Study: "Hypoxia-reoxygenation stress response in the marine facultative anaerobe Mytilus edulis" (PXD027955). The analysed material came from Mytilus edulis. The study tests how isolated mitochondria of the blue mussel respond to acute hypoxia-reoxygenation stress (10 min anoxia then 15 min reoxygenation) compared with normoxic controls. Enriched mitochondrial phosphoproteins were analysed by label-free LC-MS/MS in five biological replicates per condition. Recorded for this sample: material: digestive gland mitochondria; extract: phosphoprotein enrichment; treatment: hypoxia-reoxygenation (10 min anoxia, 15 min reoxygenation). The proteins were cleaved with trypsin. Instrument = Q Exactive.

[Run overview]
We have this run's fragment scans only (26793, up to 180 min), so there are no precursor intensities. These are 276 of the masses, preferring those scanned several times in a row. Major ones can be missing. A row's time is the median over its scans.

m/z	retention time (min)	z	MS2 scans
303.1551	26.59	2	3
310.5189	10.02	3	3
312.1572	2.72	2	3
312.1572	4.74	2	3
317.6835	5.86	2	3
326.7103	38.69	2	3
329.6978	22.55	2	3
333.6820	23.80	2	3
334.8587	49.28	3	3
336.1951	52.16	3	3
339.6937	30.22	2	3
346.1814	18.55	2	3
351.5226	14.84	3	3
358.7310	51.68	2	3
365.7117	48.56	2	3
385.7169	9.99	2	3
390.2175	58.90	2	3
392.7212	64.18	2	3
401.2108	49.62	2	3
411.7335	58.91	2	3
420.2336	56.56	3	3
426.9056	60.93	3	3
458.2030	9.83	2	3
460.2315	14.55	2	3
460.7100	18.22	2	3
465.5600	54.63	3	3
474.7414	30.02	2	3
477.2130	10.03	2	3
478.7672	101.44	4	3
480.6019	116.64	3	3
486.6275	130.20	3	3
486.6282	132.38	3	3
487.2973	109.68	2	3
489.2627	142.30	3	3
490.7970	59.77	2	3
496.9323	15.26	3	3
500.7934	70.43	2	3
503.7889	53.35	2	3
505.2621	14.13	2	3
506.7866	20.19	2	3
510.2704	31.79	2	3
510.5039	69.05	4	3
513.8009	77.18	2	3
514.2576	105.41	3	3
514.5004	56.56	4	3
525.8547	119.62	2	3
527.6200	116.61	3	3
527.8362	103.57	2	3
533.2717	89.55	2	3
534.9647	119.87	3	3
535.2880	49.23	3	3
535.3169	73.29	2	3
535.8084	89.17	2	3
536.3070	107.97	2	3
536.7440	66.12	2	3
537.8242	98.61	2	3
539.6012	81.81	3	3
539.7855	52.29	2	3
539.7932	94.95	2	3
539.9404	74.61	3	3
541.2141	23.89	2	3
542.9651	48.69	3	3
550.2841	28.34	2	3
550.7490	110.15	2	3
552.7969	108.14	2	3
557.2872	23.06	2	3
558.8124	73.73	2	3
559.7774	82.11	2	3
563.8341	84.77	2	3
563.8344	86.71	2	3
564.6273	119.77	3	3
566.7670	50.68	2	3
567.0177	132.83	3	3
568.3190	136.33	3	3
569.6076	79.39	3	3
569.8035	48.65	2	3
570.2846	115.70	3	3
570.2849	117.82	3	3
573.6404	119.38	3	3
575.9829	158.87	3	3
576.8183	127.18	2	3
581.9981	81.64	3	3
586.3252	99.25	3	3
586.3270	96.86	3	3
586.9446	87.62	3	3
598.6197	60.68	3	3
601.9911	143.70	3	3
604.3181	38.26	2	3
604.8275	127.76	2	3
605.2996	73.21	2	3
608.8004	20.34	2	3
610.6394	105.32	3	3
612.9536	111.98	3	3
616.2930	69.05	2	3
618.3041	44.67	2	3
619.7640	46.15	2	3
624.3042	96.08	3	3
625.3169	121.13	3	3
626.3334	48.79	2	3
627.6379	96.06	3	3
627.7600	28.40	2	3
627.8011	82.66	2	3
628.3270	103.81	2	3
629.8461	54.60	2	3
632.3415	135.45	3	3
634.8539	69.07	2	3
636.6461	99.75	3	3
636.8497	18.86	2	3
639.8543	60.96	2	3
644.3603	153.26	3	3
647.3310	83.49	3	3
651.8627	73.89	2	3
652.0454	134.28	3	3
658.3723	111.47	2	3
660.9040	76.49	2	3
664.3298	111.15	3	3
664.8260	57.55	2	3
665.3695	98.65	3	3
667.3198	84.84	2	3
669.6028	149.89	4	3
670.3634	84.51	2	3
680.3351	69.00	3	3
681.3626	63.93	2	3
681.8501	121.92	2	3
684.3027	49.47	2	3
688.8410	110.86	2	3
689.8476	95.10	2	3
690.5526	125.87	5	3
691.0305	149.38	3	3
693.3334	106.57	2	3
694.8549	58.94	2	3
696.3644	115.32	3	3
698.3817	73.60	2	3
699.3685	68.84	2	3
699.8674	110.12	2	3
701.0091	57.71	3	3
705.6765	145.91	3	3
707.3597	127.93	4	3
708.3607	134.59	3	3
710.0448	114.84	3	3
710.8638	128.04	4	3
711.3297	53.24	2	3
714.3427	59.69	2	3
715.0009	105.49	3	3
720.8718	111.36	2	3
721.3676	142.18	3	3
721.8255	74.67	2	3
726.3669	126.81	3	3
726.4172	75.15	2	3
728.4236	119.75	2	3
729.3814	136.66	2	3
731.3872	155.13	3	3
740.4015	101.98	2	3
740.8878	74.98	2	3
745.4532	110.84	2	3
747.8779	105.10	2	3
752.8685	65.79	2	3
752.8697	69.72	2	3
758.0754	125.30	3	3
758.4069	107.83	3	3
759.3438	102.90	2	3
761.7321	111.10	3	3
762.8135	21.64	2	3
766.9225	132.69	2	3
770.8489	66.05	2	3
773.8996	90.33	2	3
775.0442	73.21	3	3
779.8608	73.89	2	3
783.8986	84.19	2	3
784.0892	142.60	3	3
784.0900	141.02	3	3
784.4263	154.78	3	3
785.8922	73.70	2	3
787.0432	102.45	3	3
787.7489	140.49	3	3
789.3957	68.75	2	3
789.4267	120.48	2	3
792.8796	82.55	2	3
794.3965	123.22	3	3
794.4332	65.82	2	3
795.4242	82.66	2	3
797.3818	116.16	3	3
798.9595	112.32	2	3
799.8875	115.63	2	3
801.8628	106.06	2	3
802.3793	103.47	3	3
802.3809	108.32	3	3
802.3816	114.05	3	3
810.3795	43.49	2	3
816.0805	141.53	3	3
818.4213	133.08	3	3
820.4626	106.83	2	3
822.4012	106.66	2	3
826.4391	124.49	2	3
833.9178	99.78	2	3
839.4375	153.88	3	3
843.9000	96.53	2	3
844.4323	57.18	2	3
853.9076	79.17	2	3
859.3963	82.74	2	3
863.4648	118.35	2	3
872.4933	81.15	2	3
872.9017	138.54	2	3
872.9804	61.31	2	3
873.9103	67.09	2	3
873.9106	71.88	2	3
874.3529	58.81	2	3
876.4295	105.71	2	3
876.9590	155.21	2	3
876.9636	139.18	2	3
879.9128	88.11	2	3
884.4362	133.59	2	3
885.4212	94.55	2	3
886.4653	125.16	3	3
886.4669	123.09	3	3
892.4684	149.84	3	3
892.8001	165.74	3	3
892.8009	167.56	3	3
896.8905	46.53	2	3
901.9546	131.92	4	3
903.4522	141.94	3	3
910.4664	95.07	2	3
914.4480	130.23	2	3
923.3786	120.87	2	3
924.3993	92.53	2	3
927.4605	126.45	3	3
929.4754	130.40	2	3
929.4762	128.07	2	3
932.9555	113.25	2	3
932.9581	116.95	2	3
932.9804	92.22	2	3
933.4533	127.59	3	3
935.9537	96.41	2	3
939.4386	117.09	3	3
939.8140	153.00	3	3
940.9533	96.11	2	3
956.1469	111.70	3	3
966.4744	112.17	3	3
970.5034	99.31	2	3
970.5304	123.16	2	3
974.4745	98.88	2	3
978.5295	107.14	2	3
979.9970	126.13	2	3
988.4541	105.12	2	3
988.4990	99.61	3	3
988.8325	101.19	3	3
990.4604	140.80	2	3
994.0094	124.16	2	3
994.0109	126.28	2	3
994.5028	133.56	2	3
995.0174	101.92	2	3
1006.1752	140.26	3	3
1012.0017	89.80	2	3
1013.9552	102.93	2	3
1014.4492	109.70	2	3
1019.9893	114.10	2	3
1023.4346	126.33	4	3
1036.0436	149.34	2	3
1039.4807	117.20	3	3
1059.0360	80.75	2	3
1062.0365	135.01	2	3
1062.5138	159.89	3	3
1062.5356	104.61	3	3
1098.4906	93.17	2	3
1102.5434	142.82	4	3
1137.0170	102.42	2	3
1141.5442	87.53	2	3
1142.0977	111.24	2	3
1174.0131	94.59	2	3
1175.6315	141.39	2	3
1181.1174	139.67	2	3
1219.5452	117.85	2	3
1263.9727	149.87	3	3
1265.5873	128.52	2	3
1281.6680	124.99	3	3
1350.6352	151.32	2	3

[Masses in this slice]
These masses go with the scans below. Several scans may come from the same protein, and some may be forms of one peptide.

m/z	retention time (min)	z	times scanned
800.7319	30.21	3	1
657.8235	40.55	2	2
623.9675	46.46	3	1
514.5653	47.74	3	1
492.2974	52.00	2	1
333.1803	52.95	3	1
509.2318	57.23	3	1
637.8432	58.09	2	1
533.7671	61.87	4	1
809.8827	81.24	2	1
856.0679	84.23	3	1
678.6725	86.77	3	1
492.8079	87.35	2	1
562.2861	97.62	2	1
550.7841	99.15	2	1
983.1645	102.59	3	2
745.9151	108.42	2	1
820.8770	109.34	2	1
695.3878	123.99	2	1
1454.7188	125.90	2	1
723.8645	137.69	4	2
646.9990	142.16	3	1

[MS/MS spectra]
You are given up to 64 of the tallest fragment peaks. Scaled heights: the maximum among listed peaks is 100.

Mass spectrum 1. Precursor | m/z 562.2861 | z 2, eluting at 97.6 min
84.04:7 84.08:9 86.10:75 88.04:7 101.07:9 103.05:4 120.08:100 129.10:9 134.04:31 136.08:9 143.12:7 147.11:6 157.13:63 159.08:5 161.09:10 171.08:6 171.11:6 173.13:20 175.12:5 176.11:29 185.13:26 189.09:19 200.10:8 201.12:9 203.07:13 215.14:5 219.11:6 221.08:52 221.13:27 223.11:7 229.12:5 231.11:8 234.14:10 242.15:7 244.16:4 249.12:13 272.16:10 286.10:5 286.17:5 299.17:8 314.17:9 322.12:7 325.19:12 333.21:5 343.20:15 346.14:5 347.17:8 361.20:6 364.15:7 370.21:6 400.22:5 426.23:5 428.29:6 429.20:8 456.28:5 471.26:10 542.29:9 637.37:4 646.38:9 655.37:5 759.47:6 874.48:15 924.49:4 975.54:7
Ions assigned: {"y(1)+": 134.04, "y(2)+": 221.08, "y(3)+": 322.12, "b(2)+": 185.13, "b(3)+": 286.17, "b(4)+": 343.20, "b(5)+": 456.28, "b(7)+": 655.37, "y(2)-H2O+": 203.07, "b(4)-H2O+": 325.19, "b(7)-H2O+": 637.37, "a(2)+": 157.13, "a(5)+": 428.29, "int. GI-CO": 143.12, "int. TG": 159.08, "int. TS-CO": 161.09, "int. TS-H2O": 171.08, "int. GI": 171.11, "int. TS": 189.09, "int. QA": 200.10, "int. IT": 215.14, "int. AF": 219.11, "int. FT-CO": 221.13, "int. FT-H2O": 231.11, "int. IQ": 242.15, "int. FT": 249.12, "int. ITG": 272.16, "int. GIQ": 299.17, "int. QAF": 347.17, "int. GIQA": 370.21, "int. TGIQ": 400.22, "imm Q-NH3": 84.04, "imm L/I": 86.10, "imm D": 88.04, "imm Q": 101.07, "imm F": 120.08}
Peptide: AITGIQAFTSD
Estimated probability: 99%

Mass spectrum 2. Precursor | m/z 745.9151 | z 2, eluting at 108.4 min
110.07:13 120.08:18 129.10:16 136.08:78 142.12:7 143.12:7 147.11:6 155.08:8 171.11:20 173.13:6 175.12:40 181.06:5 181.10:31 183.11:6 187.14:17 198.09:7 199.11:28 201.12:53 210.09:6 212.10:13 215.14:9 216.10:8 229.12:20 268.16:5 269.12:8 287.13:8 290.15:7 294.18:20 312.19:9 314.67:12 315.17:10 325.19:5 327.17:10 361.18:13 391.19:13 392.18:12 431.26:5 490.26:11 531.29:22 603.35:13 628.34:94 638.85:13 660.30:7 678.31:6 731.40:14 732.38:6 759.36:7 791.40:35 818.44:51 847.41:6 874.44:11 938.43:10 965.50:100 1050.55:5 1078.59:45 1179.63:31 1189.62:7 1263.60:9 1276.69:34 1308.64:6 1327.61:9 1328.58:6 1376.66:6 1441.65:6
Ions assigned: {"y(1)+": 175.12, "y(3)+": 391.19, "y(4)+": 490.26, "y(5)+": 603.35, "y(6)+": 731.40, "y(7)+": 818.44, "y(8)+": 965.50, "y(9)+": 1078.59, "y(10)+": 1179.63, "y(11)+": 1276.69, "y(11)++": 638.85, "b(2)+": 215.14, "b(3)+": 312.19, "y(2)-NH3+": 287.13, "b(3)-H2O+": 294.18, "a(2)+": 187.14, "int. TP-CO": 171.11, "int. TP-H2O": 181.10, "int. SQ-H2O": 198.09, "int. TP": 199.11, "int. SQ": 216.10, "imm F": 120.08}
Peptide: LTPTIFSQIVSER
Estimated probability: 99%

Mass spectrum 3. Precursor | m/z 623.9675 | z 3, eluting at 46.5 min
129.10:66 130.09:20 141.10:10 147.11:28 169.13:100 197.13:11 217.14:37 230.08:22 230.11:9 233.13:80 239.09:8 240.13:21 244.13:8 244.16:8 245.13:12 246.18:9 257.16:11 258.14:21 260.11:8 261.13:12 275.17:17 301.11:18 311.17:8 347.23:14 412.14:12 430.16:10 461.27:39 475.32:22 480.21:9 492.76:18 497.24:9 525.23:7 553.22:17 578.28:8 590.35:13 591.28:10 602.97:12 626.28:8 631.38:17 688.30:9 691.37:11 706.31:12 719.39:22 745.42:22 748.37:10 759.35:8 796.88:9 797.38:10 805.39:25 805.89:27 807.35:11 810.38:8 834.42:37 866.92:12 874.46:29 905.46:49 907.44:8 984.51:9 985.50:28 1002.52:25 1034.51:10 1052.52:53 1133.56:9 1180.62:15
Ions assigned: {"y(1)+": 147.11, "y(2)+": 246.18, "y(3)+": 347.23, "y(4)+": 475.32, "y(5)+": 590.35, "y(6)+": 719.39, "y(7)+": 834.42, "y(8)+": 905.46, "y(9)+": 1052.52, "y(10)+": 1180.62, "y(13)++": 748.37, "y(14)++": 805.39, "b(2)+": 261.13, "y(1)-H2O+": 129.10, "y(1)-NH3+": 130.09, "y(9)-H2O+": 1034.51, "y(14)-NH3++": 796.88, "b(2)-CH4SO+": 197.13, "b(3)-CH4SO+": 311.17, "b(5)-CH4SO+": 497.24, "b(6)-CH4SO+": 626.28, "a(2)+": 233.13, "int. NDA": 301.11, "int. NDAE": 430.16, "y(14)-NH3++ iso1": 797.38, "y(14)++ iso1": 805.89}
Peptide: M(ox)INDAEKFADEDKTVK
Estimated probability: 99%
Probably mixed in: LMQENGISVQK (2+), giving b(2)+ 245.13, y(2)+ 275.17, y(4)+ 461.27, y(6)+ 631.38, y(7)+ 745.42, y(8)+ 874.46, y(9)+ 1002.52, y(10)+ 1133.56

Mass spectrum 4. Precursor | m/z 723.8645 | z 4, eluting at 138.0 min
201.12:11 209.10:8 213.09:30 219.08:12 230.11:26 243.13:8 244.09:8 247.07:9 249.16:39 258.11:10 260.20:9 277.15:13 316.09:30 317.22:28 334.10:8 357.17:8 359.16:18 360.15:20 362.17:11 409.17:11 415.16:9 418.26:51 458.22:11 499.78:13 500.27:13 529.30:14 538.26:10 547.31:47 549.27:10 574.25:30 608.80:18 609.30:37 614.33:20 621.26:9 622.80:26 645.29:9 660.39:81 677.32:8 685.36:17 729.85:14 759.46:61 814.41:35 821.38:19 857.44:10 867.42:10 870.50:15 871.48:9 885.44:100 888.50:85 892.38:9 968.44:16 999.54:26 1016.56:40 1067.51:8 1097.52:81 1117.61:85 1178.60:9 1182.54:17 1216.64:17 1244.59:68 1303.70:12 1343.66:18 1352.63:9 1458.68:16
Ions assigned: {"y(2)+": 260.20, "y(3)+": 317.22, "y(4)+": 418.26, "y(5)+": 547.31, "y(6)+": 660.39, "y(7)+": 759.46, "y(8)+": 888.50, "y(9)+": 1016.56, "y(10)+": 1117.61, "y(12)+": 1303.70, "b(2)+": 277.15, "b(5)+": 614.33, "b(6)+": 685.36, "b(7)+": 814.41, "b(8)+": 885.44, "b(10)+": 1097.52, "b(10)++": 549.27, "b(11)+": 1244.59, "b(11)++": 622.80, "b(12)+": 1343.66, "b(13)+": 1458.68, "b(13)++": 729.85, "y(4)-NH3++": 201.12, "y(5)-H2O+": 529.30, "y(9)-NH3+": 999.54, "y(9)-H2O++": 499.78, "y(9)-NH3++": 500.27, "a(2)+": 249.16, "int. HA": 209.10, "int. PD": 213.09, "int. MS": 219.08, "int. TQ": 230.11, "int. LE": 243.13, "int. DM": 247.07, "int. QE": 258.11, "int. DMS-H2O": 316.09, "int. DMS": 334.10, "int. QEV": 357.17, "int. TQE": 359.16, "int. PDF": 360.15, "int. DFV": 362.17, "int. VTQE": 458.22, "int. PDFVD": 574.25}
Peptide: YLSIHAEAPDFVDMSVTQEVLETGIK
Estimated probability: 99%

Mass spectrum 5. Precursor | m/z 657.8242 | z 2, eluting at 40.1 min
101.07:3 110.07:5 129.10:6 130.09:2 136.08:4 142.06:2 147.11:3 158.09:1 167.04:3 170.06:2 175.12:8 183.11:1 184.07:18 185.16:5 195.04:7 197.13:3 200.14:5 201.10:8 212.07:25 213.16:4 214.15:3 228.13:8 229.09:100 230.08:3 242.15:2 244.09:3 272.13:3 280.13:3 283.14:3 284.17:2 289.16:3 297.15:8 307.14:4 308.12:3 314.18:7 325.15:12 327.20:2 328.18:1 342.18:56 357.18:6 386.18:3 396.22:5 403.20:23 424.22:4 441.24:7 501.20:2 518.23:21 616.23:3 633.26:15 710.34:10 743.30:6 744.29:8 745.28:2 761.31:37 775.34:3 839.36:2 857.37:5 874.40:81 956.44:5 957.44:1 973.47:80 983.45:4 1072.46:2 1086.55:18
Ions assigned: {"y(1)+": 175.12, "y(2)+": 289.16, "y(3)+": 403.20, "y(4)+": 518.23, "y(5)+": 633.26, "y(6)+": 761.31, "y(7)+": 874.40, "y(8)+": 973.47, "y(9)+": 1086.55, "b(2)+": 229.09, "b(3)+": 342.18, "b(4)+": 441.24, "y(1)-NH3+": 158.09, "y(2)-NH3+": 272.13, "y(3)-NH3+": 386.18, "y(4)-NH3+": 501.20, "y(5)-NH3+": 616.23, "y(5)-H2O++": 308.12, "y(6)-H2O+": 743.30, "y(6)-NH3+": 744.29, "y(7)-NH3+": 857.37, "y(8)-NH3+": 956.44, "b(2)-NH3+": 212.07, "b(3)-NH3+": 325.15, "b(4)-NH3+": 424.22, "a(2)+": 201.10, "a(3)+": 314.18, "int. IV-CO": 185.16, "int. NI-CO": 200.14, "int. IV": 213.16, "int. IQ-CO": 214.15, "int. NI": 228.13, "int. DN": 230.08, "int. IQ": 242.15, "int. QN(deam)": 244.09, "int. NIV": 327.20, "int. IQN(deam)": 357.18, "imm Q": 101.07}
Peptide: NNIVIQN(deam)DNNR
Estimated probability: 99%

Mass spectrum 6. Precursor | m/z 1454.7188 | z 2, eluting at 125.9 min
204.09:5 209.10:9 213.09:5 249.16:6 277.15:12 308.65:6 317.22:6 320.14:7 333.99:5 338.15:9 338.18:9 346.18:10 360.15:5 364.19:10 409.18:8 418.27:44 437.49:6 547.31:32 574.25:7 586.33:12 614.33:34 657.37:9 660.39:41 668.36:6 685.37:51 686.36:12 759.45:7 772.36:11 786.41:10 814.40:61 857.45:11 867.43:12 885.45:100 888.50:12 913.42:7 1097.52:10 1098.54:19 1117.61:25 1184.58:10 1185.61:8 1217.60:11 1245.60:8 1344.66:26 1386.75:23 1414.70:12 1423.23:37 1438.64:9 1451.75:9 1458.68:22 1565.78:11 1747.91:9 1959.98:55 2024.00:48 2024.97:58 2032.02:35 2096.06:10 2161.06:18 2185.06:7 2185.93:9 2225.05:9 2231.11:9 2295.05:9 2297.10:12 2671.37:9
Against scan 4, the neutral mass is about 15.99 Da heavier. The peaks in common include scan 4's b(13)+, y(3)+, y(4)+, y(5)+, y(6)+, y(7)+, y(8)+ and y(10)+.
Ions assigned: {"y(3)+": 317.22, "y(4)+": 418.27, "y(5)+": 547.31, "y(6)+": 660.39, "y(7)+": 759.45, "y(8)+": 888.50, "y(10)+": 1117.61, "y(14)+": 1565.78, "y(18)+": 2024.00, "b(2)+": 277.15, "b(3)+": 364.19, "b(5)+": 614.33, "b(6)+": 685.37, "b(7)+": 814.40, "b(8)+": 885.45, "b(10)+": 1097.52, "b(13)+": 1458.68, "y(13)-CH4SO+": 1386.75, "y(16)-CH4SO+": 1747.91, "y(18)-CH4SO+": 1959.98, "y(21)-CH4SO+": 2231.11, "b(3)-H2O+": 346.18, "b(8)-H2O+": 867.43, "a(2)+": 249.16, "a(5)+": 586.33, "a(7)+": 786.41, "a(8)+": 857.45, "int. HA": 209.10, "int. PD": 213.09, "int. HAE-H2O": 320.14, "int. HAE": 338.15, "int. SIH": 338.18, "int. PDFVD": 574.25}
Peptide: YLSIHAEAPDFVDM(ox)SVTQEVLETGIK
Estimated probability: 99%

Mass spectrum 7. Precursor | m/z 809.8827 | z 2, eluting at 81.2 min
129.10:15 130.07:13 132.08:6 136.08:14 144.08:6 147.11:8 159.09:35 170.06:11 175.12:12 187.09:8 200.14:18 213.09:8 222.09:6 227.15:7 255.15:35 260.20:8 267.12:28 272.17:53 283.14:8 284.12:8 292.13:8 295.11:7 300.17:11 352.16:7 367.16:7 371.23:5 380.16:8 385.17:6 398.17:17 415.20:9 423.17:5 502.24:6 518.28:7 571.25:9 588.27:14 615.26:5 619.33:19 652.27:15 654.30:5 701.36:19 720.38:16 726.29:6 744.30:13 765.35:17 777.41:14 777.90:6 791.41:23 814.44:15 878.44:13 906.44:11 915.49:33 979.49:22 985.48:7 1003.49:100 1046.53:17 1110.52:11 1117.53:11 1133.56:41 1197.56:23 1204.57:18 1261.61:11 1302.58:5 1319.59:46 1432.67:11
Ions assigned: {"y(1)+": 147.11, "y(2)+": 260.20, "y(4)+": 518.28, "y(5)+": 619.33, "y(6)+": 720.38, "y(7)+": 791.41, "y(8)+": 906.44, "y(9)+": 1003.49, "y(10)+": 1117.53, "y(11)+": 1204.57, "y(12)+": 1319.59, "y(13)+": 1432.67, "b(2)+": 300.17, "b(3)+": 415.20, "y(1)-H2O+": 129.10, "y(3)-H2O+": 371.23, "y(9)-H2O+": 985.48, "y(12)-NH3+": 1302.58, "a(2)+": 272.17, "int. PD": 213.09, "int. PDA": 284.12, "int. PDAT": 385.17, "int. PDATTE": 615.26, "imm W": 159.09}
Peptide: WLDSNPDATTEELK
Estimated probability: 99%

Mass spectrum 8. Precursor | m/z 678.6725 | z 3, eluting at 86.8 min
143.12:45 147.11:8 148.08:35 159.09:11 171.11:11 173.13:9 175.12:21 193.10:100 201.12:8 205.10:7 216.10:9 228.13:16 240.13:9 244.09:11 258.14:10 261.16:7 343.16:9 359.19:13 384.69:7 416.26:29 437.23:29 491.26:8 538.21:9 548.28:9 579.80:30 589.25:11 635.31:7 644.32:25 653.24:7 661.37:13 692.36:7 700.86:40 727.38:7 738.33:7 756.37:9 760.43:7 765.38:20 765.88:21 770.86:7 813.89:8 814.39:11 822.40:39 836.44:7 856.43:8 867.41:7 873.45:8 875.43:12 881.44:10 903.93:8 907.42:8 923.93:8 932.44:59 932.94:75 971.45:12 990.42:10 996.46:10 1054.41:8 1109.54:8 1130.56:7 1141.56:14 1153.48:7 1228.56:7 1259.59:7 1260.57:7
Ions assigned: {"y(1)+": 175.12, "y(3)+": 416.26, "y(7)+": 873.45, "y(7)++": 437.23, "y(10)++": 579.80, "y(11)++": 644.32, "y(12)++": 700.86, "y(13)++": 765.38, "y(14)++": 822.40, "y(15)++": 903.93, "y(16)++": 932.44, "b(2)+": 171.11, "b(3)+": 228.13, "y(6)-NH3+": 727.38, "y(7)-NH3+": 856.43, "y(8)-NH3+": 971.45, "y(10)-NH3+": 1141.56, "y(11)-H2O++": 635.31, "y(13)-H2O++": 756.37, "y(14)-NH3++": 813.89, "y(16)-NH3++": 923.93, "a(2)+": 143.12, "int. NE-CO": 216.10, "int. NE": 244.09, "y(13)++ iso1": 765.88, "y(14)-NH3++ iso1": 814.39, "y(16)++ iso1": 932.94}
Peptide: GIGYNELEGLDEGRDQIR
Estimated probability: 90%

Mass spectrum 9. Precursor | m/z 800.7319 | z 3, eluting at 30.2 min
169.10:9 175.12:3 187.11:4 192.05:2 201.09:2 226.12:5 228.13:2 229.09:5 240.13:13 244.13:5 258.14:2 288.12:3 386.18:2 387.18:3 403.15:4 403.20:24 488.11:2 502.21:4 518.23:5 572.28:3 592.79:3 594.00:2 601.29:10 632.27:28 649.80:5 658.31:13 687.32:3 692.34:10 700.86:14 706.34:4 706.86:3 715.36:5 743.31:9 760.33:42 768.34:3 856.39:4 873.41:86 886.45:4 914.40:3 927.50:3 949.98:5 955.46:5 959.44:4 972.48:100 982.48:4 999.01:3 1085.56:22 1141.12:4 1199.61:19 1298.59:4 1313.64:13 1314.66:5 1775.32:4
Relative to scan 5, this peptide measures about 1085.54 Da heavier. Shared peaks include that scan's y(1)+, y(3)+ and y(4)+.
Ions assigned: {"y(1)+": 175.12, "y(3)+": 403.20, "y(4)+": 518.23, "y(5)+": 632.27, "y(6)+": 760.33, "y(7)+": 873.41, "y(8)+": 972.48, "y(9)+": 1085.56, "y(10)+": 1199.61, "y(11)+": 1313.64, "y(17)++": 949.98, "b(2)+": 187.11, "b(3)+": 258.14, "b(4)+": 387.18, "b(5)+": 502.21, "b(7)+": 687.32, "b(10)+": 959.44, "b(12)++": 601.29, "b(13)++": 658.31, "y(3)-NH3+": 386.18, "y(6)-NH3+": 743.31, "y(7)-NH3+": 856.39, "y(8)-NH3+": 955.46, "y(18)-NH3++": 999.01, "b(2)-H2O+": 169.10, "b(3)-H2O+": 240.13, "b(12)-NH3++": 592.79, "b(13)-NH3+": 1298.59, "b(13)-NH3++": 649.80, "b(14)-NH3++": 706.34, "int. AE": 201.09, "int. NI": 228.13, "int. NN": 229.09, "int. DK": 244.13, "int. SAE": 288.12}
Peptide: VSAEDKGTGNKNNIVIQNDNNR
Estimated probability: 99%

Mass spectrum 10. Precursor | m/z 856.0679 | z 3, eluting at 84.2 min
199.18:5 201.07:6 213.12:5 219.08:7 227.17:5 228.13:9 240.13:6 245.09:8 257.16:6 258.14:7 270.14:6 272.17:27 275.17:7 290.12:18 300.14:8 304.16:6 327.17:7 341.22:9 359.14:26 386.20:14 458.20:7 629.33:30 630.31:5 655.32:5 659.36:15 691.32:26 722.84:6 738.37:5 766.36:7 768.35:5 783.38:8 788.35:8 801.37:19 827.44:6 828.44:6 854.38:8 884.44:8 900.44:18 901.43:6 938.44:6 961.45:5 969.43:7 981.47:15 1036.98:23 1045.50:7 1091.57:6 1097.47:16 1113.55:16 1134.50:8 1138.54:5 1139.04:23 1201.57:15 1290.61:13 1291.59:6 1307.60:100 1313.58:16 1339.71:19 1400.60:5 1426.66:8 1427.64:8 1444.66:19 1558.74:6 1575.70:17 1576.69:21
Ions assigned: {"y(2)+": 275.17, "y(6)+": 691.32, "y(7)+": 854.38, "y(9)+": 1097.47, "y(11)+": 1307.60, "y(12)+": 1444.66, "y(12)++": 722.84, "y(13)+": 1575.70, "y(13)++": 788.35, "y(17)++": 981.47, "y(18)++": 1045.50, "y(20)++": 1138.54, "b(3)+": 290.12, "y(2)-H2O+": 257.16, "y(2)-NH3+": 258.14, "y(3)-H2O+": 386.20, "y(11)-NH3+": 1290.61, "y(12)-H2O+": 1426.66, "y(12)-NH3+": 1427.64, "y(18)-NH3++": 1036.98, "b(4)-H2O+": 359.14, "b(5)-H2O+": 458.20, "b(15)-NH3++": 783.38, "int. MS-H2O": 201.07, "int. MS": 219.08, "int. VQ": 228.13, "y(20)++ iso1": 1139.04, "y(13)+ iso1": 1576.69}
Peptide: SAMSVQSSLVMHPINEYGTEEQK as its M+1 isotope
Estimated probability: 80%
Other contenders: SAMSVQ(deam)SSLVMHPINEYGTEEQK (confidence 5%)
Either deamidation, or the instrument picked a heavier isotope.

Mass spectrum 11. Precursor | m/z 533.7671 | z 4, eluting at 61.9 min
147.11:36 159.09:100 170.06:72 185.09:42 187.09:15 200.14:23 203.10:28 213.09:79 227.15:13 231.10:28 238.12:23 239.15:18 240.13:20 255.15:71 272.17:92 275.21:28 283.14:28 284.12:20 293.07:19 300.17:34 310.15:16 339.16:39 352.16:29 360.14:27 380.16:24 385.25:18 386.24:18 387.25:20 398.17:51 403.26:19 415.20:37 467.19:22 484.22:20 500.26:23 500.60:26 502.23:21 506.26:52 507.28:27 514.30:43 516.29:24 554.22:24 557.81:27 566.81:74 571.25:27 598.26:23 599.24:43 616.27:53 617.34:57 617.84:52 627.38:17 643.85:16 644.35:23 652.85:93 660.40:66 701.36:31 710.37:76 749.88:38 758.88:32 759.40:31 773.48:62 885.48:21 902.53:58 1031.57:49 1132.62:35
Relative to scan 7, the neutral mass is about 513.29 Da heavier. Shared peaks include that scan's b(2)+, b(3)+ and y(1)+. Shifted by that mass: scan 7's y(2)+ to 773.48 (y(6)+ here), y(4)+ to 1031.57 (y(8)+ here), y(5)+ to 1132.62 (y(9)+ here).
Ions assigned: {"y(1)+": 147.11, "y(2)+": 275.21, "y(3)+": 403.26, "y(5)+": 660.40, "y(6)+": 773.48, "y(6)++": 387.25, "y(7)+": 902.53, "y(8)+": 1031.57, "y(8)++": 516.29, "y(9)+": 1132.62, "y(9)++": 566.81, "y(10)++": 617.34, "y(11)++": 652.85, "y(12)++": 710.37, "y(13)++": 758.88, "y(13)+++": 506.26, "b(2)+": 300.17, "b(3)+": 415.20, "b(4)+": 502.23, "b(5)+": 616.27, "y(3)-H2O+": 385.25, "y(3)-NH3+": 386.24, "y(4)-H2O+": 514.30, "y(8)-H2O++": 507.28, "y(9)-H2O++": 557.81, "y(11)-H2O++": 643.85, "y(11)-NH3++": 644.35, "y(12)-H2O++": 701.36, "y(13)-H2O++": 749.88, "b(4)-H2O+": 484.22, "b(5)-H2O+": 598.26, "b(5)-NH3+": 599.24, "a(2)+": 272.17, "int. PD-CO": 185.09, "int. TT": 203.10, "int. PD": 213.09, "int. TE": 231.10, "int. PDA": 284.12, "int. TEE": 360.14, "imm W": 159.09}
Peptide: WLDSNPDATTEELKEQKK
Estimated probability: 99%

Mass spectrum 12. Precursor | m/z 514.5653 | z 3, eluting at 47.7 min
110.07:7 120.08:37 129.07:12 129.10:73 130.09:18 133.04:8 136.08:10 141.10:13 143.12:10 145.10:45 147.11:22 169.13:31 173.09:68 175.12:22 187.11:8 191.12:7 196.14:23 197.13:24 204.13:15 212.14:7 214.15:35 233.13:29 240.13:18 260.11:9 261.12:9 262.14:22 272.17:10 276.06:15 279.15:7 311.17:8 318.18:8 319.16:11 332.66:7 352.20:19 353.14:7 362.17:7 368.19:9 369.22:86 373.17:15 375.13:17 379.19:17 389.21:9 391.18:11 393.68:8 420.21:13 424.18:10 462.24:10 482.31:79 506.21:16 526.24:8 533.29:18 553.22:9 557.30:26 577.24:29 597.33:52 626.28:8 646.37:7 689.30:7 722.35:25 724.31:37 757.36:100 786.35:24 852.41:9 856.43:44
Compared with scan 3, this peptide measures about 328.21 Da lighter. Shared peaks include that scan's b(2)+ and y(1)+. Moved by the same mass: that scan's y(5)+ to 262.14 (y(2)+ here), y(6)+ to 391.18 (y(3)+ here), y(7)+ to 506.21 (y(4)+ here), y(8)+ to 577.24 (y(5)+ here), y(9)+ to 724.31 (y(6)+ here).
Ions assigned: {"y(1)+": 147.11, "y(2)+": 262.14, "y(3)+": 391.18, "y(4)+": 506.21, "y(5)+": 577.24, "y(6)+": 724.31, "y(7)+": 852.41, "b(2)+": 261.12, "y(1)-H2O+": 129.10, "y(1)-NH3+": 130.09, "y(3)-H2O+": 373.17, "b(2)-CH4SO+": 197.13, "b(3)-CH4SO+": 311.17, "a(2)+": 233.13, "imm F": 120.08}
Peptide: M(ox)INDAEKFADEDK
Estimated probability: 99%
Probably mixed in: TAVC(cam)DIPPR (2+), giving b(2)+ 173.09, y(1)+ 175.12, y(3)+ 369.22, y(4)+ 482.31, y(5)+ 597.33, y(6)+ 757.36, y(7)+ 856.43

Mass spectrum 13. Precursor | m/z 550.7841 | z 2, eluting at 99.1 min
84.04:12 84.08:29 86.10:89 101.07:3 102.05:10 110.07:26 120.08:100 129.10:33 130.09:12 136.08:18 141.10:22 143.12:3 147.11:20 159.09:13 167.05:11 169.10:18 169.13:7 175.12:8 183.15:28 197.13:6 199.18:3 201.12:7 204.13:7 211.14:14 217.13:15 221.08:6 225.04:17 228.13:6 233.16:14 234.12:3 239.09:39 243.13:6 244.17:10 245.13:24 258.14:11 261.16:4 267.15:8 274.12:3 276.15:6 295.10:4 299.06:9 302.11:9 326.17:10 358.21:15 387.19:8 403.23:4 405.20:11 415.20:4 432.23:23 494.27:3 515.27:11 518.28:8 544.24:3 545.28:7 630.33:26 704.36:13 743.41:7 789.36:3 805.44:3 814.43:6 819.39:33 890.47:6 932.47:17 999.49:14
Ions assigned: {"y(1)+": 147.11, "y(2)+": 276.15, "y(3)+": 405.20, "y(4)+": 518.28, "y(5)+": 704.36, "y(6)+": 819.39, "y(7)+": 932.47, "y(8)++": 515.27, "b(2)+": 169.10, "y(1)-H2O+": 129.10, "y(1)-NH3+": 130.09, "y(2)-H2O+": 258.14, "y(3)-H2O+": 387.19, "a(2)+": 141.10, "int. PID": 326.17, "int. IDW": 415.20, "int. DWLE": 544.24, "imm E-H2O": 84.04, "imm K-NH3": 84.08, "imm L/I": 86.10, "imm E": 102.05, "imm W": 159.09}
Peptide: APIDWLEEK
Estimated probability: 99%

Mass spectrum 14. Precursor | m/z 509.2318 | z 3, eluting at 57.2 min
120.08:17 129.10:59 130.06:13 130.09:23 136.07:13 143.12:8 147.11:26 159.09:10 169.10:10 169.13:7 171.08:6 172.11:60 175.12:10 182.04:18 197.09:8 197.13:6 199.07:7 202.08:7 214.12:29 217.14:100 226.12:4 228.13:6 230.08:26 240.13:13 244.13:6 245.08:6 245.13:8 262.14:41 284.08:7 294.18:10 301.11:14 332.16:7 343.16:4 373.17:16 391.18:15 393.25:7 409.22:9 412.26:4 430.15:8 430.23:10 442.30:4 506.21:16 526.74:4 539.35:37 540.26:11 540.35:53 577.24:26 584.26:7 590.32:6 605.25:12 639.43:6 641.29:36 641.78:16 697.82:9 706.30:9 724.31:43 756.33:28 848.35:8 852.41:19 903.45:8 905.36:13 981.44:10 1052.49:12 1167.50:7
Compared with scan 12, the neutral mass is about 16.00 Da lighter. Shared peaks include scan 12's y(1)+, y(2)+, y(3)+, y(4)+, y(5)+, y(6)+ and y(7)+. Moved by the same mass: scan 12's b(2)+ to 245.13.
Ions assigned: {"y(1)+": 147.11, "y(2)+": 262.14, "y(3)+": 391.18, "y(4)+": 506.21, "y(5)+": 577.24, "y(6)+": 724.31, "y(7)+": 852.41, "y(8)+": 981.44, "y(9)+": 1052.49, "y(9)++": 526.74, "y(10)+": 1167.50, "y(10)++": 584.26, "y(12)++": 697.82, "b(2)+": 245.13, "y(1)-H2O+": 129.10, "y(1)-NH3+": 130.09, "y(2)-H2O+": 244.13, "y(3)-H2O+": 373.17, "y(6)-H2O+": 706.30, "a(2)+": 217.14, "int. ND-CO": 202.08, "int. IN": 228.13, "int. ND": 230.08, "int. DE": 245.08, "int. NDA": 301.11, "int. IND": 343.16, "int. NDAE": 430.15, "imm F": 120.08}
Peptide: MINDAEKFADEDK
Estimated probability: 99%

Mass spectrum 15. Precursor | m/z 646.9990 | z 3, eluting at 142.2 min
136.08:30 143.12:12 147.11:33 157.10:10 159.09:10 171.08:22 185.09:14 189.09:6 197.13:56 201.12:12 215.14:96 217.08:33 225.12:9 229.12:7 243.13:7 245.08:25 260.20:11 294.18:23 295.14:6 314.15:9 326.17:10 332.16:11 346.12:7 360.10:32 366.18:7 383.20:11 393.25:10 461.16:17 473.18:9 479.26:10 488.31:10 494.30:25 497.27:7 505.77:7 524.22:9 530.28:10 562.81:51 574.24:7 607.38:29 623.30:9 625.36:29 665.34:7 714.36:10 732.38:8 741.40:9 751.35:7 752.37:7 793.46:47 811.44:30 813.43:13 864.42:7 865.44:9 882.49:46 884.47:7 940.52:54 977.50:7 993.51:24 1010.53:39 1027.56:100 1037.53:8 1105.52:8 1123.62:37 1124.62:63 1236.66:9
Ions assigned: {"y(1)+": 147.11, "y(2)+": 260.20, "y(4)+": 488.31, "y(5)+": 625.36, "y(6)+": 811.44, "y(7)+": 882.49, "y(8)+": 1010.53, "y(8)++": 505.77, "y(9)+": 1123.62, "b(2)+": 243.13, "y(7)-NH3+": 865.44, "y(8)-NH3+": 993.51, "y(8)-NH3++": 497.27, "y(12)-NH3++": 732.38, "b(2)-H2O+": 225.12, "b(3)-H2O+": 326.17, "a(2)+": 215.14, "int. TDE": 346.12, "int. DED": 360.10, "int. HEV": 366.18, "int. DEDL": 473.18, "int. HEVL": 479.26, "int. AWHE": 524.22, "imm W": 159.09}
Peptide: EITDEDLLQAWHEVLK
Estimated probability: 99%
Probably mixed in: GIPSFWLTVFK (2+), giving y(2)+ 294.18, y(3)+ 393.25, y(4)+ 494.30, y(5)+ 607.38, y(6)+ 793.46, y(7)+ 940.52, y(8)+ 1027.56

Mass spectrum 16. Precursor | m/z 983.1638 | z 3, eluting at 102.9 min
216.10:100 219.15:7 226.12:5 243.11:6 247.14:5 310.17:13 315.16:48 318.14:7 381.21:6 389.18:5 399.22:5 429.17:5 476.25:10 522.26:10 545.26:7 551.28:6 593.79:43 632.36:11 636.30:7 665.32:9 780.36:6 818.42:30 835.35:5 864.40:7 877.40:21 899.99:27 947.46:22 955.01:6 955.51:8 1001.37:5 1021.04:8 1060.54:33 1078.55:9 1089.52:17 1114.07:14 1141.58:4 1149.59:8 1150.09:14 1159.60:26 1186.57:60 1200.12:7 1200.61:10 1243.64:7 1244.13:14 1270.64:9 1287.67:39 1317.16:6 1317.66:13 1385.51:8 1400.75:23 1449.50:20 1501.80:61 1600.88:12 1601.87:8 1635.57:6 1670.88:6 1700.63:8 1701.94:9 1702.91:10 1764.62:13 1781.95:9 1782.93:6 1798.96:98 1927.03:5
Ions assigned: {"y(4)+": 476.25, "y(5)+": 632.36, "y(7)+": 818.42, "y(8)+": 947.46, "y(9)+": 1060.54, "y(10)+": 1159.60, "y(11)+": 1287.67, "y(12)+": 1400.75, "y(13)+": 1501.80, "y(14)+": 1600.88, "y(16)+": 1798.96, "y(16)++": 899.99, "y(17)+": 1927.03, "y(18)++": 1021.04, "y(19)++": 1078.55, "y(20)++": 1114.07, "y(21)++": 1149.59, "y(22)++": 1200.12, "y(24)++": 1317.16, "b(2)+": 216.10, "b(3)+": 315.16, "y(9)-NH3++": 522.26, "y(11)-NH3+": 1270.64, "y(16)-NH3+": 1781.95, "y(17)-H2O++": 955.01, "y(17)-NH3++": 955.51, "int. VF-CO": 219.15, "int. QP": 226.12, "int. NQ": 243.11, "int. VF": 247.14, "int. PTVT": 399.22, "int. ADNQ": 429.17, "y(21)++ iso1": 1150.09, "y(24)++ iso1": 1317.66}
Peptide: SQVFSTAADNQPTVTIQVLEGERPMTK
Estimated probability: 99%
Probably mixed in: KPDDWDDEM(ox)DGEWEPPQIDNPDYK (3+), giving y(2)+ 310.17, y(5)+ 636.30, y(7)+ 864.40, y(9)+ 1089.52, y(10)+ 1186.57, b(12)+ 1449.50, b(14)+ 1764.62

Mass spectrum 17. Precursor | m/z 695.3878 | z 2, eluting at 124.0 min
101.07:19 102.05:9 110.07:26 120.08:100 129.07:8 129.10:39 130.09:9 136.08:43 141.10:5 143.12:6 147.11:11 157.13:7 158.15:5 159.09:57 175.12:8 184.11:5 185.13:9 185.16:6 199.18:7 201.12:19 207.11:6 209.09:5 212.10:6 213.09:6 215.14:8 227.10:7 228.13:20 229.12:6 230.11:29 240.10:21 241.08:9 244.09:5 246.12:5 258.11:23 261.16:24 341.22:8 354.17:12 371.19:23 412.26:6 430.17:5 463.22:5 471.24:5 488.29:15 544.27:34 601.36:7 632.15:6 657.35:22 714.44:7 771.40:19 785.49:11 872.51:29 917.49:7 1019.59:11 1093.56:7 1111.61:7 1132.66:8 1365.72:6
Ions assigned: {"y(1)+": 147.11, "y(2)+": 261.16, "y(4)+": 488.29, "y(5)+": 601.36, "y(6)+": 714.44, "y(7)+": 785.49, "y(8)+": 872.51, "y(9)+": 1019.59, "y(10)+": 1132.66, "b(2)+": 258.11, "b(3)+": 371.19, "y(1)-H2O+": 129.10, "y(1)-NH3+": 130.09, "b(2)-H2O+": 240.10, "b(2)-NH3+": 241.08, "b(3)-NH3+": 354.17, "b(7)-H2O+": 771.40, "b(10)-H2O+": 1111.61, "a(1)+": 101.07, "a(2)+": 230.11, "int. AL-CO": 157.13, "int. AL": 185.13, "int. LN": 228.13, "int. LLN": 341.22, "imm E": 102.05, "imm F": 120.08}
Peptide: QELFSALLNINK
Estimated probability: 99%

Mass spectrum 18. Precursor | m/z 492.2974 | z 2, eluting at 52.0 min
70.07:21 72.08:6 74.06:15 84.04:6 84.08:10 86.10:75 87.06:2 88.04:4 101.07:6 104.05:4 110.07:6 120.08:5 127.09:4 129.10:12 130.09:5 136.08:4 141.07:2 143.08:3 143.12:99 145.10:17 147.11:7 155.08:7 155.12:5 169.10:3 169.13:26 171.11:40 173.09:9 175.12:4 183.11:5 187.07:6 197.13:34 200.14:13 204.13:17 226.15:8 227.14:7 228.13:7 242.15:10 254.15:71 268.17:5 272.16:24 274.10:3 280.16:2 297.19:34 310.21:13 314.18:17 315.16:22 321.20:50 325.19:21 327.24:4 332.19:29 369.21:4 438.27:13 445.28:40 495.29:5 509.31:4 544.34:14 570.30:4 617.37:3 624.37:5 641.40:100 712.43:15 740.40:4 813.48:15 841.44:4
Ions assigned: {"y(1)+": 147.11, "y(2)+": 204.13, "y(3)+": 332.19, "y(4)+": 445.28, "y(5)+": 544.34, "y(6)+": 641.40, "y(6)++": 321.20, "y(7)+": 712.43, "y(8)+": 813.48, "b(2)+": 171.11, "b(3)+": 272.16, "y(1)-H2O+": 129.10, "y(1)-NH3+": 130.09, "y(3)-H2O+": 314.18, "y(3)-NH3+": 315.16, "y(6)-NH3+": 624.37, "b(3)-H2O+": 254.15, "b(4)-H2O+": 325.19, "a(2)+": 143.12, "int. TA-CO": 145.10, "int. TA-H2O": 155.08, "int. AP": 169.10, "int. PV-CO": 169.13, "int. TA": 173.09, "int. PV": 197.13, "int. IQ": 242.15, "int. APV": 268.17, "int. PVI": 310.21, "int. TAPV": 369.21, "int. PVIQ": 438.27, "int. PVIQG": 495.29, "imm P": 70.07, "imm V": 72.08, "imm T": 74.06, "imm Q-NH3": 84.04, "imm K-NH3": 84.08, "imm L/I": 86.10, "imm Q": 101.07}
Peptide: GLTAPVIQGK
Estimated probability: 99%

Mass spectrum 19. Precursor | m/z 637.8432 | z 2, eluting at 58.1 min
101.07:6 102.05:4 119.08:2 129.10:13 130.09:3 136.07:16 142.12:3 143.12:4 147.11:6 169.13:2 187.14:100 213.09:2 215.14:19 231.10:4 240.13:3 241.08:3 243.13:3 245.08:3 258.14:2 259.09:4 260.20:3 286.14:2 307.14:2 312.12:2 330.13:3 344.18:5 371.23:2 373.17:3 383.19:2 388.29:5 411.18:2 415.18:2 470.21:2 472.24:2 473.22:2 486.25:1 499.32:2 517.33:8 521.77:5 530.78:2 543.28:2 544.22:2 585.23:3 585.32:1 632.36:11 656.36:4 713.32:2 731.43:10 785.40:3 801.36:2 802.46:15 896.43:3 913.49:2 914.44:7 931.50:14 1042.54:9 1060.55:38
Ions assigned: {"y(1)+": 147.11, "y(2)+": 260.20, "y(3)+": 388.29, "y(4)+": 517.33, "y(5)+": 632.36, "y(6)+": 731.43, "y(7)+": 802.46, "y(8)+": 931.50, "y(9)+": 1060.55, "y(9)++": 530.78, "b(2)+": 215.14, "b(3)+": 344.18, "b(4)+": 473.22, "y(1)-H2O+": 129.10, "y(1)-NH3+": 130.09, "y(4)-H2O+": 499.32, "y(8)-H2O+": 913.49, "y(9)-H2O+": 1042.54, "y(9)-H2O++": 521.77, "a(2)+": 187.14, "int. EE-CO": 231.10, "int. EK-H2O": 240.13, "int. EE-H2O": 241.08, "int. IE": 243.13, "int. DE": 245.08, "int. EK": 258.14, "int. EE": 259.09, "int. AVD": 286.14, "int. EEA-H2O": 312.12, "int. EEA": 330.13, "int. EKI": 371.23, "int. DEK": 373.17, "int. EAVD": 415.18, "int. VDEK": 472.24, "int. DEKI": 486.25, "imm E": 102.05}
Peptide: TIEEAVDEKIK
Estimated probability: 99%

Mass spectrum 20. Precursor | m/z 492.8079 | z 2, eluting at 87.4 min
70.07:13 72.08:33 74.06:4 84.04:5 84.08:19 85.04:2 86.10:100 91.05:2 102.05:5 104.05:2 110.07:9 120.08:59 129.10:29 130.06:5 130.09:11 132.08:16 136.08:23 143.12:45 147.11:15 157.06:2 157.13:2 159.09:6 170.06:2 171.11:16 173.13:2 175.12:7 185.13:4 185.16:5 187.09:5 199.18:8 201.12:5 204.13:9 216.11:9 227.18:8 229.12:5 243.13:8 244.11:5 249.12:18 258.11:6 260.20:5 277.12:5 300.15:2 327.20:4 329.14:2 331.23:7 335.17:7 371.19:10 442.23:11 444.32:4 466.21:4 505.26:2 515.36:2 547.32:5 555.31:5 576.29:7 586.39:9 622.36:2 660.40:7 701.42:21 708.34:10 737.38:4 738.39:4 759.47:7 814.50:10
Ions assigned: {"y(1)+": 147.11, "y(2)+": 260.20, "y(3)+": 331.23, "y(4)+": 444.32, "y(5)+": 515.36, "y(6)+": 586.39, "y(7)+": 701.42, "y(8)+": 814.50, "b(2)+": 171.11, "y(1)-H2O+": 129.10, "y(1)-NH3+": 130.09, "a(2)+": 143.12, "int. AL-CO": 157.13, "int. AL": 185.13, "int. ID-CO": 201.12, "int. ID": 229.12, "int. DAA": 258.11, "int. IDA": 300.15, "int. AALA": 327.20, "int. IDAA": 371.19, "imm V": 72.08, "imm K-NH3": 84.08, "imm L/I": 86.10}
Peptide: AVIDAALALK
Estimated probability: 99%

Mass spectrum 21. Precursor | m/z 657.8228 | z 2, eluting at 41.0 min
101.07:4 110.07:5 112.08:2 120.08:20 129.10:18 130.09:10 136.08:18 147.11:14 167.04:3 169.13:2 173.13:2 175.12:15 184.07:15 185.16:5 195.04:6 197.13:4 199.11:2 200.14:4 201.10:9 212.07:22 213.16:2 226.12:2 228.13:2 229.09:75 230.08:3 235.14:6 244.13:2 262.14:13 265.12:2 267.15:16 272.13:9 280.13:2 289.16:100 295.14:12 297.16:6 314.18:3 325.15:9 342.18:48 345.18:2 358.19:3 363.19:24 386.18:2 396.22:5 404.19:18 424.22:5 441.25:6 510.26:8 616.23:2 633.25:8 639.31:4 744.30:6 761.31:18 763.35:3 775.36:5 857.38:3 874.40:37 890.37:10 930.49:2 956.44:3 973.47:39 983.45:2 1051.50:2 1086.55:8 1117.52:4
Same precursor as scan 5. A modification may sit on another residue here, which would move the fragments between the two sites. Recurring here: scan 5's b(4)+, y(1)+, y(2)+, y(5)+, y(6)+, y(7)+, y(8)+ and y(9)+.
Ions assigned: {"y(1)+": 175.12, "y(2)+": 289.16, "y(3)+": 404.19, "y(5)+": 633.25, "y(6)+": 761.31, "y(7)+": 874.40, "y(8)+": 973.47, "y(9)+": 1086.55, "b(2)+": 229.09, "b(3)+": 342.18, "b(4)+": 441.25, "y(2)-NH3+": 272.13, "y(3)-H2O+": 386.18, "y(5)-NH3+": 616.23, "y(6)-NH3+": 744.30, "y(7)-NH3+": 857.38, "y(8)-NH3+": 956.44, "b(2)-NH3+": 212.07, "b(3)-NH3+": 325.15, "b(4)-NH3+": 424.22, "a(2)+": 201.10, "a(3)+": 314.18, "int. IV-CO": 185.16, "int. NI-CO": 200.14, "int. IV": 213.16, "int. NI": 228.13, "int. ND": 230.08, "imm Q": 101.07}
Peptide: NNIVIQNDN(deam)NR
Estimated probability: 99%

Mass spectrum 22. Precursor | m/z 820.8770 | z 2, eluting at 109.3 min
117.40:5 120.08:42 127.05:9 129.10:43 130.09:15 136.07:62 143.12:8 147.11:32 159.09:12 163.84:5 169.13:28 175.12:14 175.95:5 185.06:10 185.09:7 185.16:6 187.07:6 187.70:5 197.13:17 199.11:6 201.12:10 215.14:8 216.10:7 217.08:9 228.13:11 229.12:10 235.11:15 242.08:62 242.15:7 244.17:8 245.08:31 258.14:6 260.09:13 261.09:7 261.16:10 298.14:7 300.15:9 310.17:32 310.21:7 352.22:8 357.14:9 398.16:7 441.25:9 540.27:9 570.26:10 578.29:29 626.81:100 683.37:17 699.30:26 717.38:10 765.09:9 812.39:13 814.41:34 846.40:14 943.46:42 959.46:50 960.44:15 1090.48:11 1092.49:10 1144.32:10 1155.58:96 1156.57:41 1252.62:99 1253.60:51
Ions assigned: {"y(1)+": 147.11, "y(2)+": 310.17, "y(4)+": 570.26, "y(5)+": 699.30, "y(6)+": 812.39, "y(7)+": 959.46, "y(9)+": 1155.58, "y(9)++": 578.29, "y(10)+": 1252.62, "y(10)++": 626.81, "b(3)+": 260.09, "y(1)-H2O+": 129.10, "y(1)-NH3+": 130.09, "b(2)-H2O+": 127.05, "b(3)-H2O+": 242.08, "int. PV-CO": 169.13, "int. PV": 197.13, "int. DE-CO": 217.08, "int. DE": 245.08, "int. EM": 261.09, "int. FL": 261.16, "int. PPVF": 441.25, "int. PPVFLE": 683.37, "imm F": 120.08, "imm Y": 136.07}
Peptide: GSDEPPVFLEMEYK
Estimated probability: 99%

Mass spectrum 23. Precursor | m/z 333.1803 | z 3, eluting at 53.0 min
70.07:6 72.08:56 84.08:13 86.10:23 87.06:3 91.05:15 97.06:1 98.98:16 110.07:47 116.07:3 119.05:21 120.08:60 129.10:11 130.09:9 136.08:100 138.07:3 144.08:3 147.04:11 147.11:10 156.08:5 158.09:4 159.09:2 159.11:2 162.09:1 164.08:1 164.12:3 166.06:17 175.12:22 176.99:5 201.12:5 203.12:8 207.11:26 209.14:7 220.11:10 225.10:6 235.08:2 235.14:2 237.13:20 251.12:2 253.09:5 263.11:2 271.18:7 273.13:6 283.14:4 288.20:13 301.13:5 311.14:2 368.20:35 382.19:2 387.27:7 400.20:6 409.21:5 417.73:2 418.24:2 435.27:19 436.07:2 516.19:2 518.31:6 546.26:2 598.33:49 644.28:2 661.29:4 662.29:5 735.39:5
Ions assigned: {"y(1)+": 175.12, "y(2)+": 288.20, "y(3)+": 435.27, "y(4)+": 598.33, "y(5)+": 735.39, "y(5)++": 368.20, "y(6)++": 417.73, "b(3)+": 400.20, "y(1)-NH3+": 158.09, "y(2)-NH3+": 271.18, "y(3)-NH3+": 418.24, "b(3)-H2O+": 382.19, "a(2)+": 235.14, "int. VH-CO": 209.14, "int. VH": 237.13, "int. HY-CO": 273.13, "int. YF-CO": 283.14, "int. HY": 301.13, "int. YF": 311.14, "imm V": 72.08, "imm L/I": 86.10, "imm H": 110.07, "imm F": 120.08, "imm Y": 136.08}
Peptide: YVHYFLR
Estimated probability: 99%

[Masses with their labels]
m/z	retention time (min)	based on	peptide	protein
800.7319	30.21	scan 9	VSAEDKGTGNKNNIVIQNDNNR	HSPA5 (A0A8S3T5E1)
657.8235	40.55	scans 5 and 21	NNIVIQN(deam)DNNR	HSPA5 (A0A8S3T5E1)
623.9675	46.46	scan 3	M(ox)INDAEKFADEDKTVK	HSPA5 (A0A8S3T5E1)
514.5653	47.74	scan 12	M(ox)INDAEKFADEDK	HSPA5 (A0A8S3T5E1)
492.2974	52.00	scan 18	GLTAPVIQGK	glutaryl-CoA dehydrogenase (ETF) (A0A8S3SK48)
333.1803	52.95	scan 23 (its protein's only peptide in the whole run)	YVHYFLR	Large ribosomal subunit protein uL22m (A0A8S3S2Q0) (rests on one peptide)
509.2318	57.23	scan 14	MINDAEKFADEDK	HSPA5 (A0A8S3T5E1)
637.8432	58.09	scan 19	TIEEAVDEKIK	HSPA5 (A0A8S3T5E1)
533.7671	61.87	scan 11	WLDSNPDATTEELKEQKK	HSPA5 (A0A8S3T5E1)
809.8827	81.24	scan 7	WLDSNPDATTEELK	HSPA5 (A0A8S3T5E1)
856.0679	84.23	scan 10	SAMSVQSSLVMHPINEYGTEEQK as its M+1 isotope (uncertain)	glutaryl-CoA dehydrogenase (ETF) (A0A8S3SK48)
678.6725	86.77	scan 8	GIGYNELEGLDEGRDQIR	Cytosol aminopeptidase (A0A8S3U8W7)
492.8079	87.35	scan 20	AVIDAALALK	Alpha-1,3/1,6-mannosyltransferase ALG2 (A0A8S3Q3J8)
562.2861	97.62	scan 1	AITGIQAFTSD	glutaryl-CoA dehydrogenase (ETF) (A0A8S3SK48)
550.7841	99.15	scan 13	APIDWLEEK	Alpha-1,3/1,6-mannosyltransferase ALG2 (A0A8S3Q3J8)
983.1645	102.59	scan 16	SQVFSTAADNQPTVTIQVLEGERPMTK	HSPA5 (A0A8S3T5E1)
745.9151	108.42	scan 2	LTPTIFSQIVSER	Cytosol aminopeptidase (A0A8S3U8W7)
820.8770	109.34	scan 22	GSDEPPVFLEMEYK	Cytosol aminopeptidase (A0A8S3U8W7)
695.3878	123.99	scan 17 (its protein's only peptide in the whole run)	QELFSALLNINK	Uncharacterized protein (A0A8S3Q418) (rests on one peptide)
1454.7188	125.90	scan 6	YLSIHAEAPDFVDM(ox)SVTQEVLETGIK	ATP synthase subunit beta (Q6PTH6)
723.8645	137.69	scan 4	YLSIHAEAPDFVDMSVTQEVLETGIK	ATP synthase subunit beta (Q6PTH6)
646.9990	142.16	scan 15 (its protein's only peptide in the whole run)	EITDEDLLQAWHEVLK	RABGAP1 (A0A8S3R5P5) (rests on one peptide)

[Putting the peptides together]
- Scans 1, 10 and 18: 3 peptides of glutaryl-CoA dehydrogenase (ETF) (MEDL_34585, A0A8S3SK48). These scans cover residues 137-159, 244-253 and 427-437 of its 437 residues.
- Scans 2, 8 and 22: 3 peptides of Cytosol aminopeptidase (MEDL_52627, A0A8S3U8W7). These scans cover residues 104-121, 217-229 and 260-273 of its 477 residues.
- Scans 3, 5, 7, 9, 11, 12, 14, 16, 19 and 21: 8 peptides of HSPA5 (MEDL_40066, A0A8S3T5E1). These scans cover residues 465-491, 528-549, 558-573 and 610-638 of its 679 residues.
- Scans 13 and 20: 2 peptides of Alpha-1,3/1,6-mannosyltransferase ALG2 (MEDL_6195, A0A8S3Q3J8). These scans cover residues 21-30 and 144-152 of its 431 residues.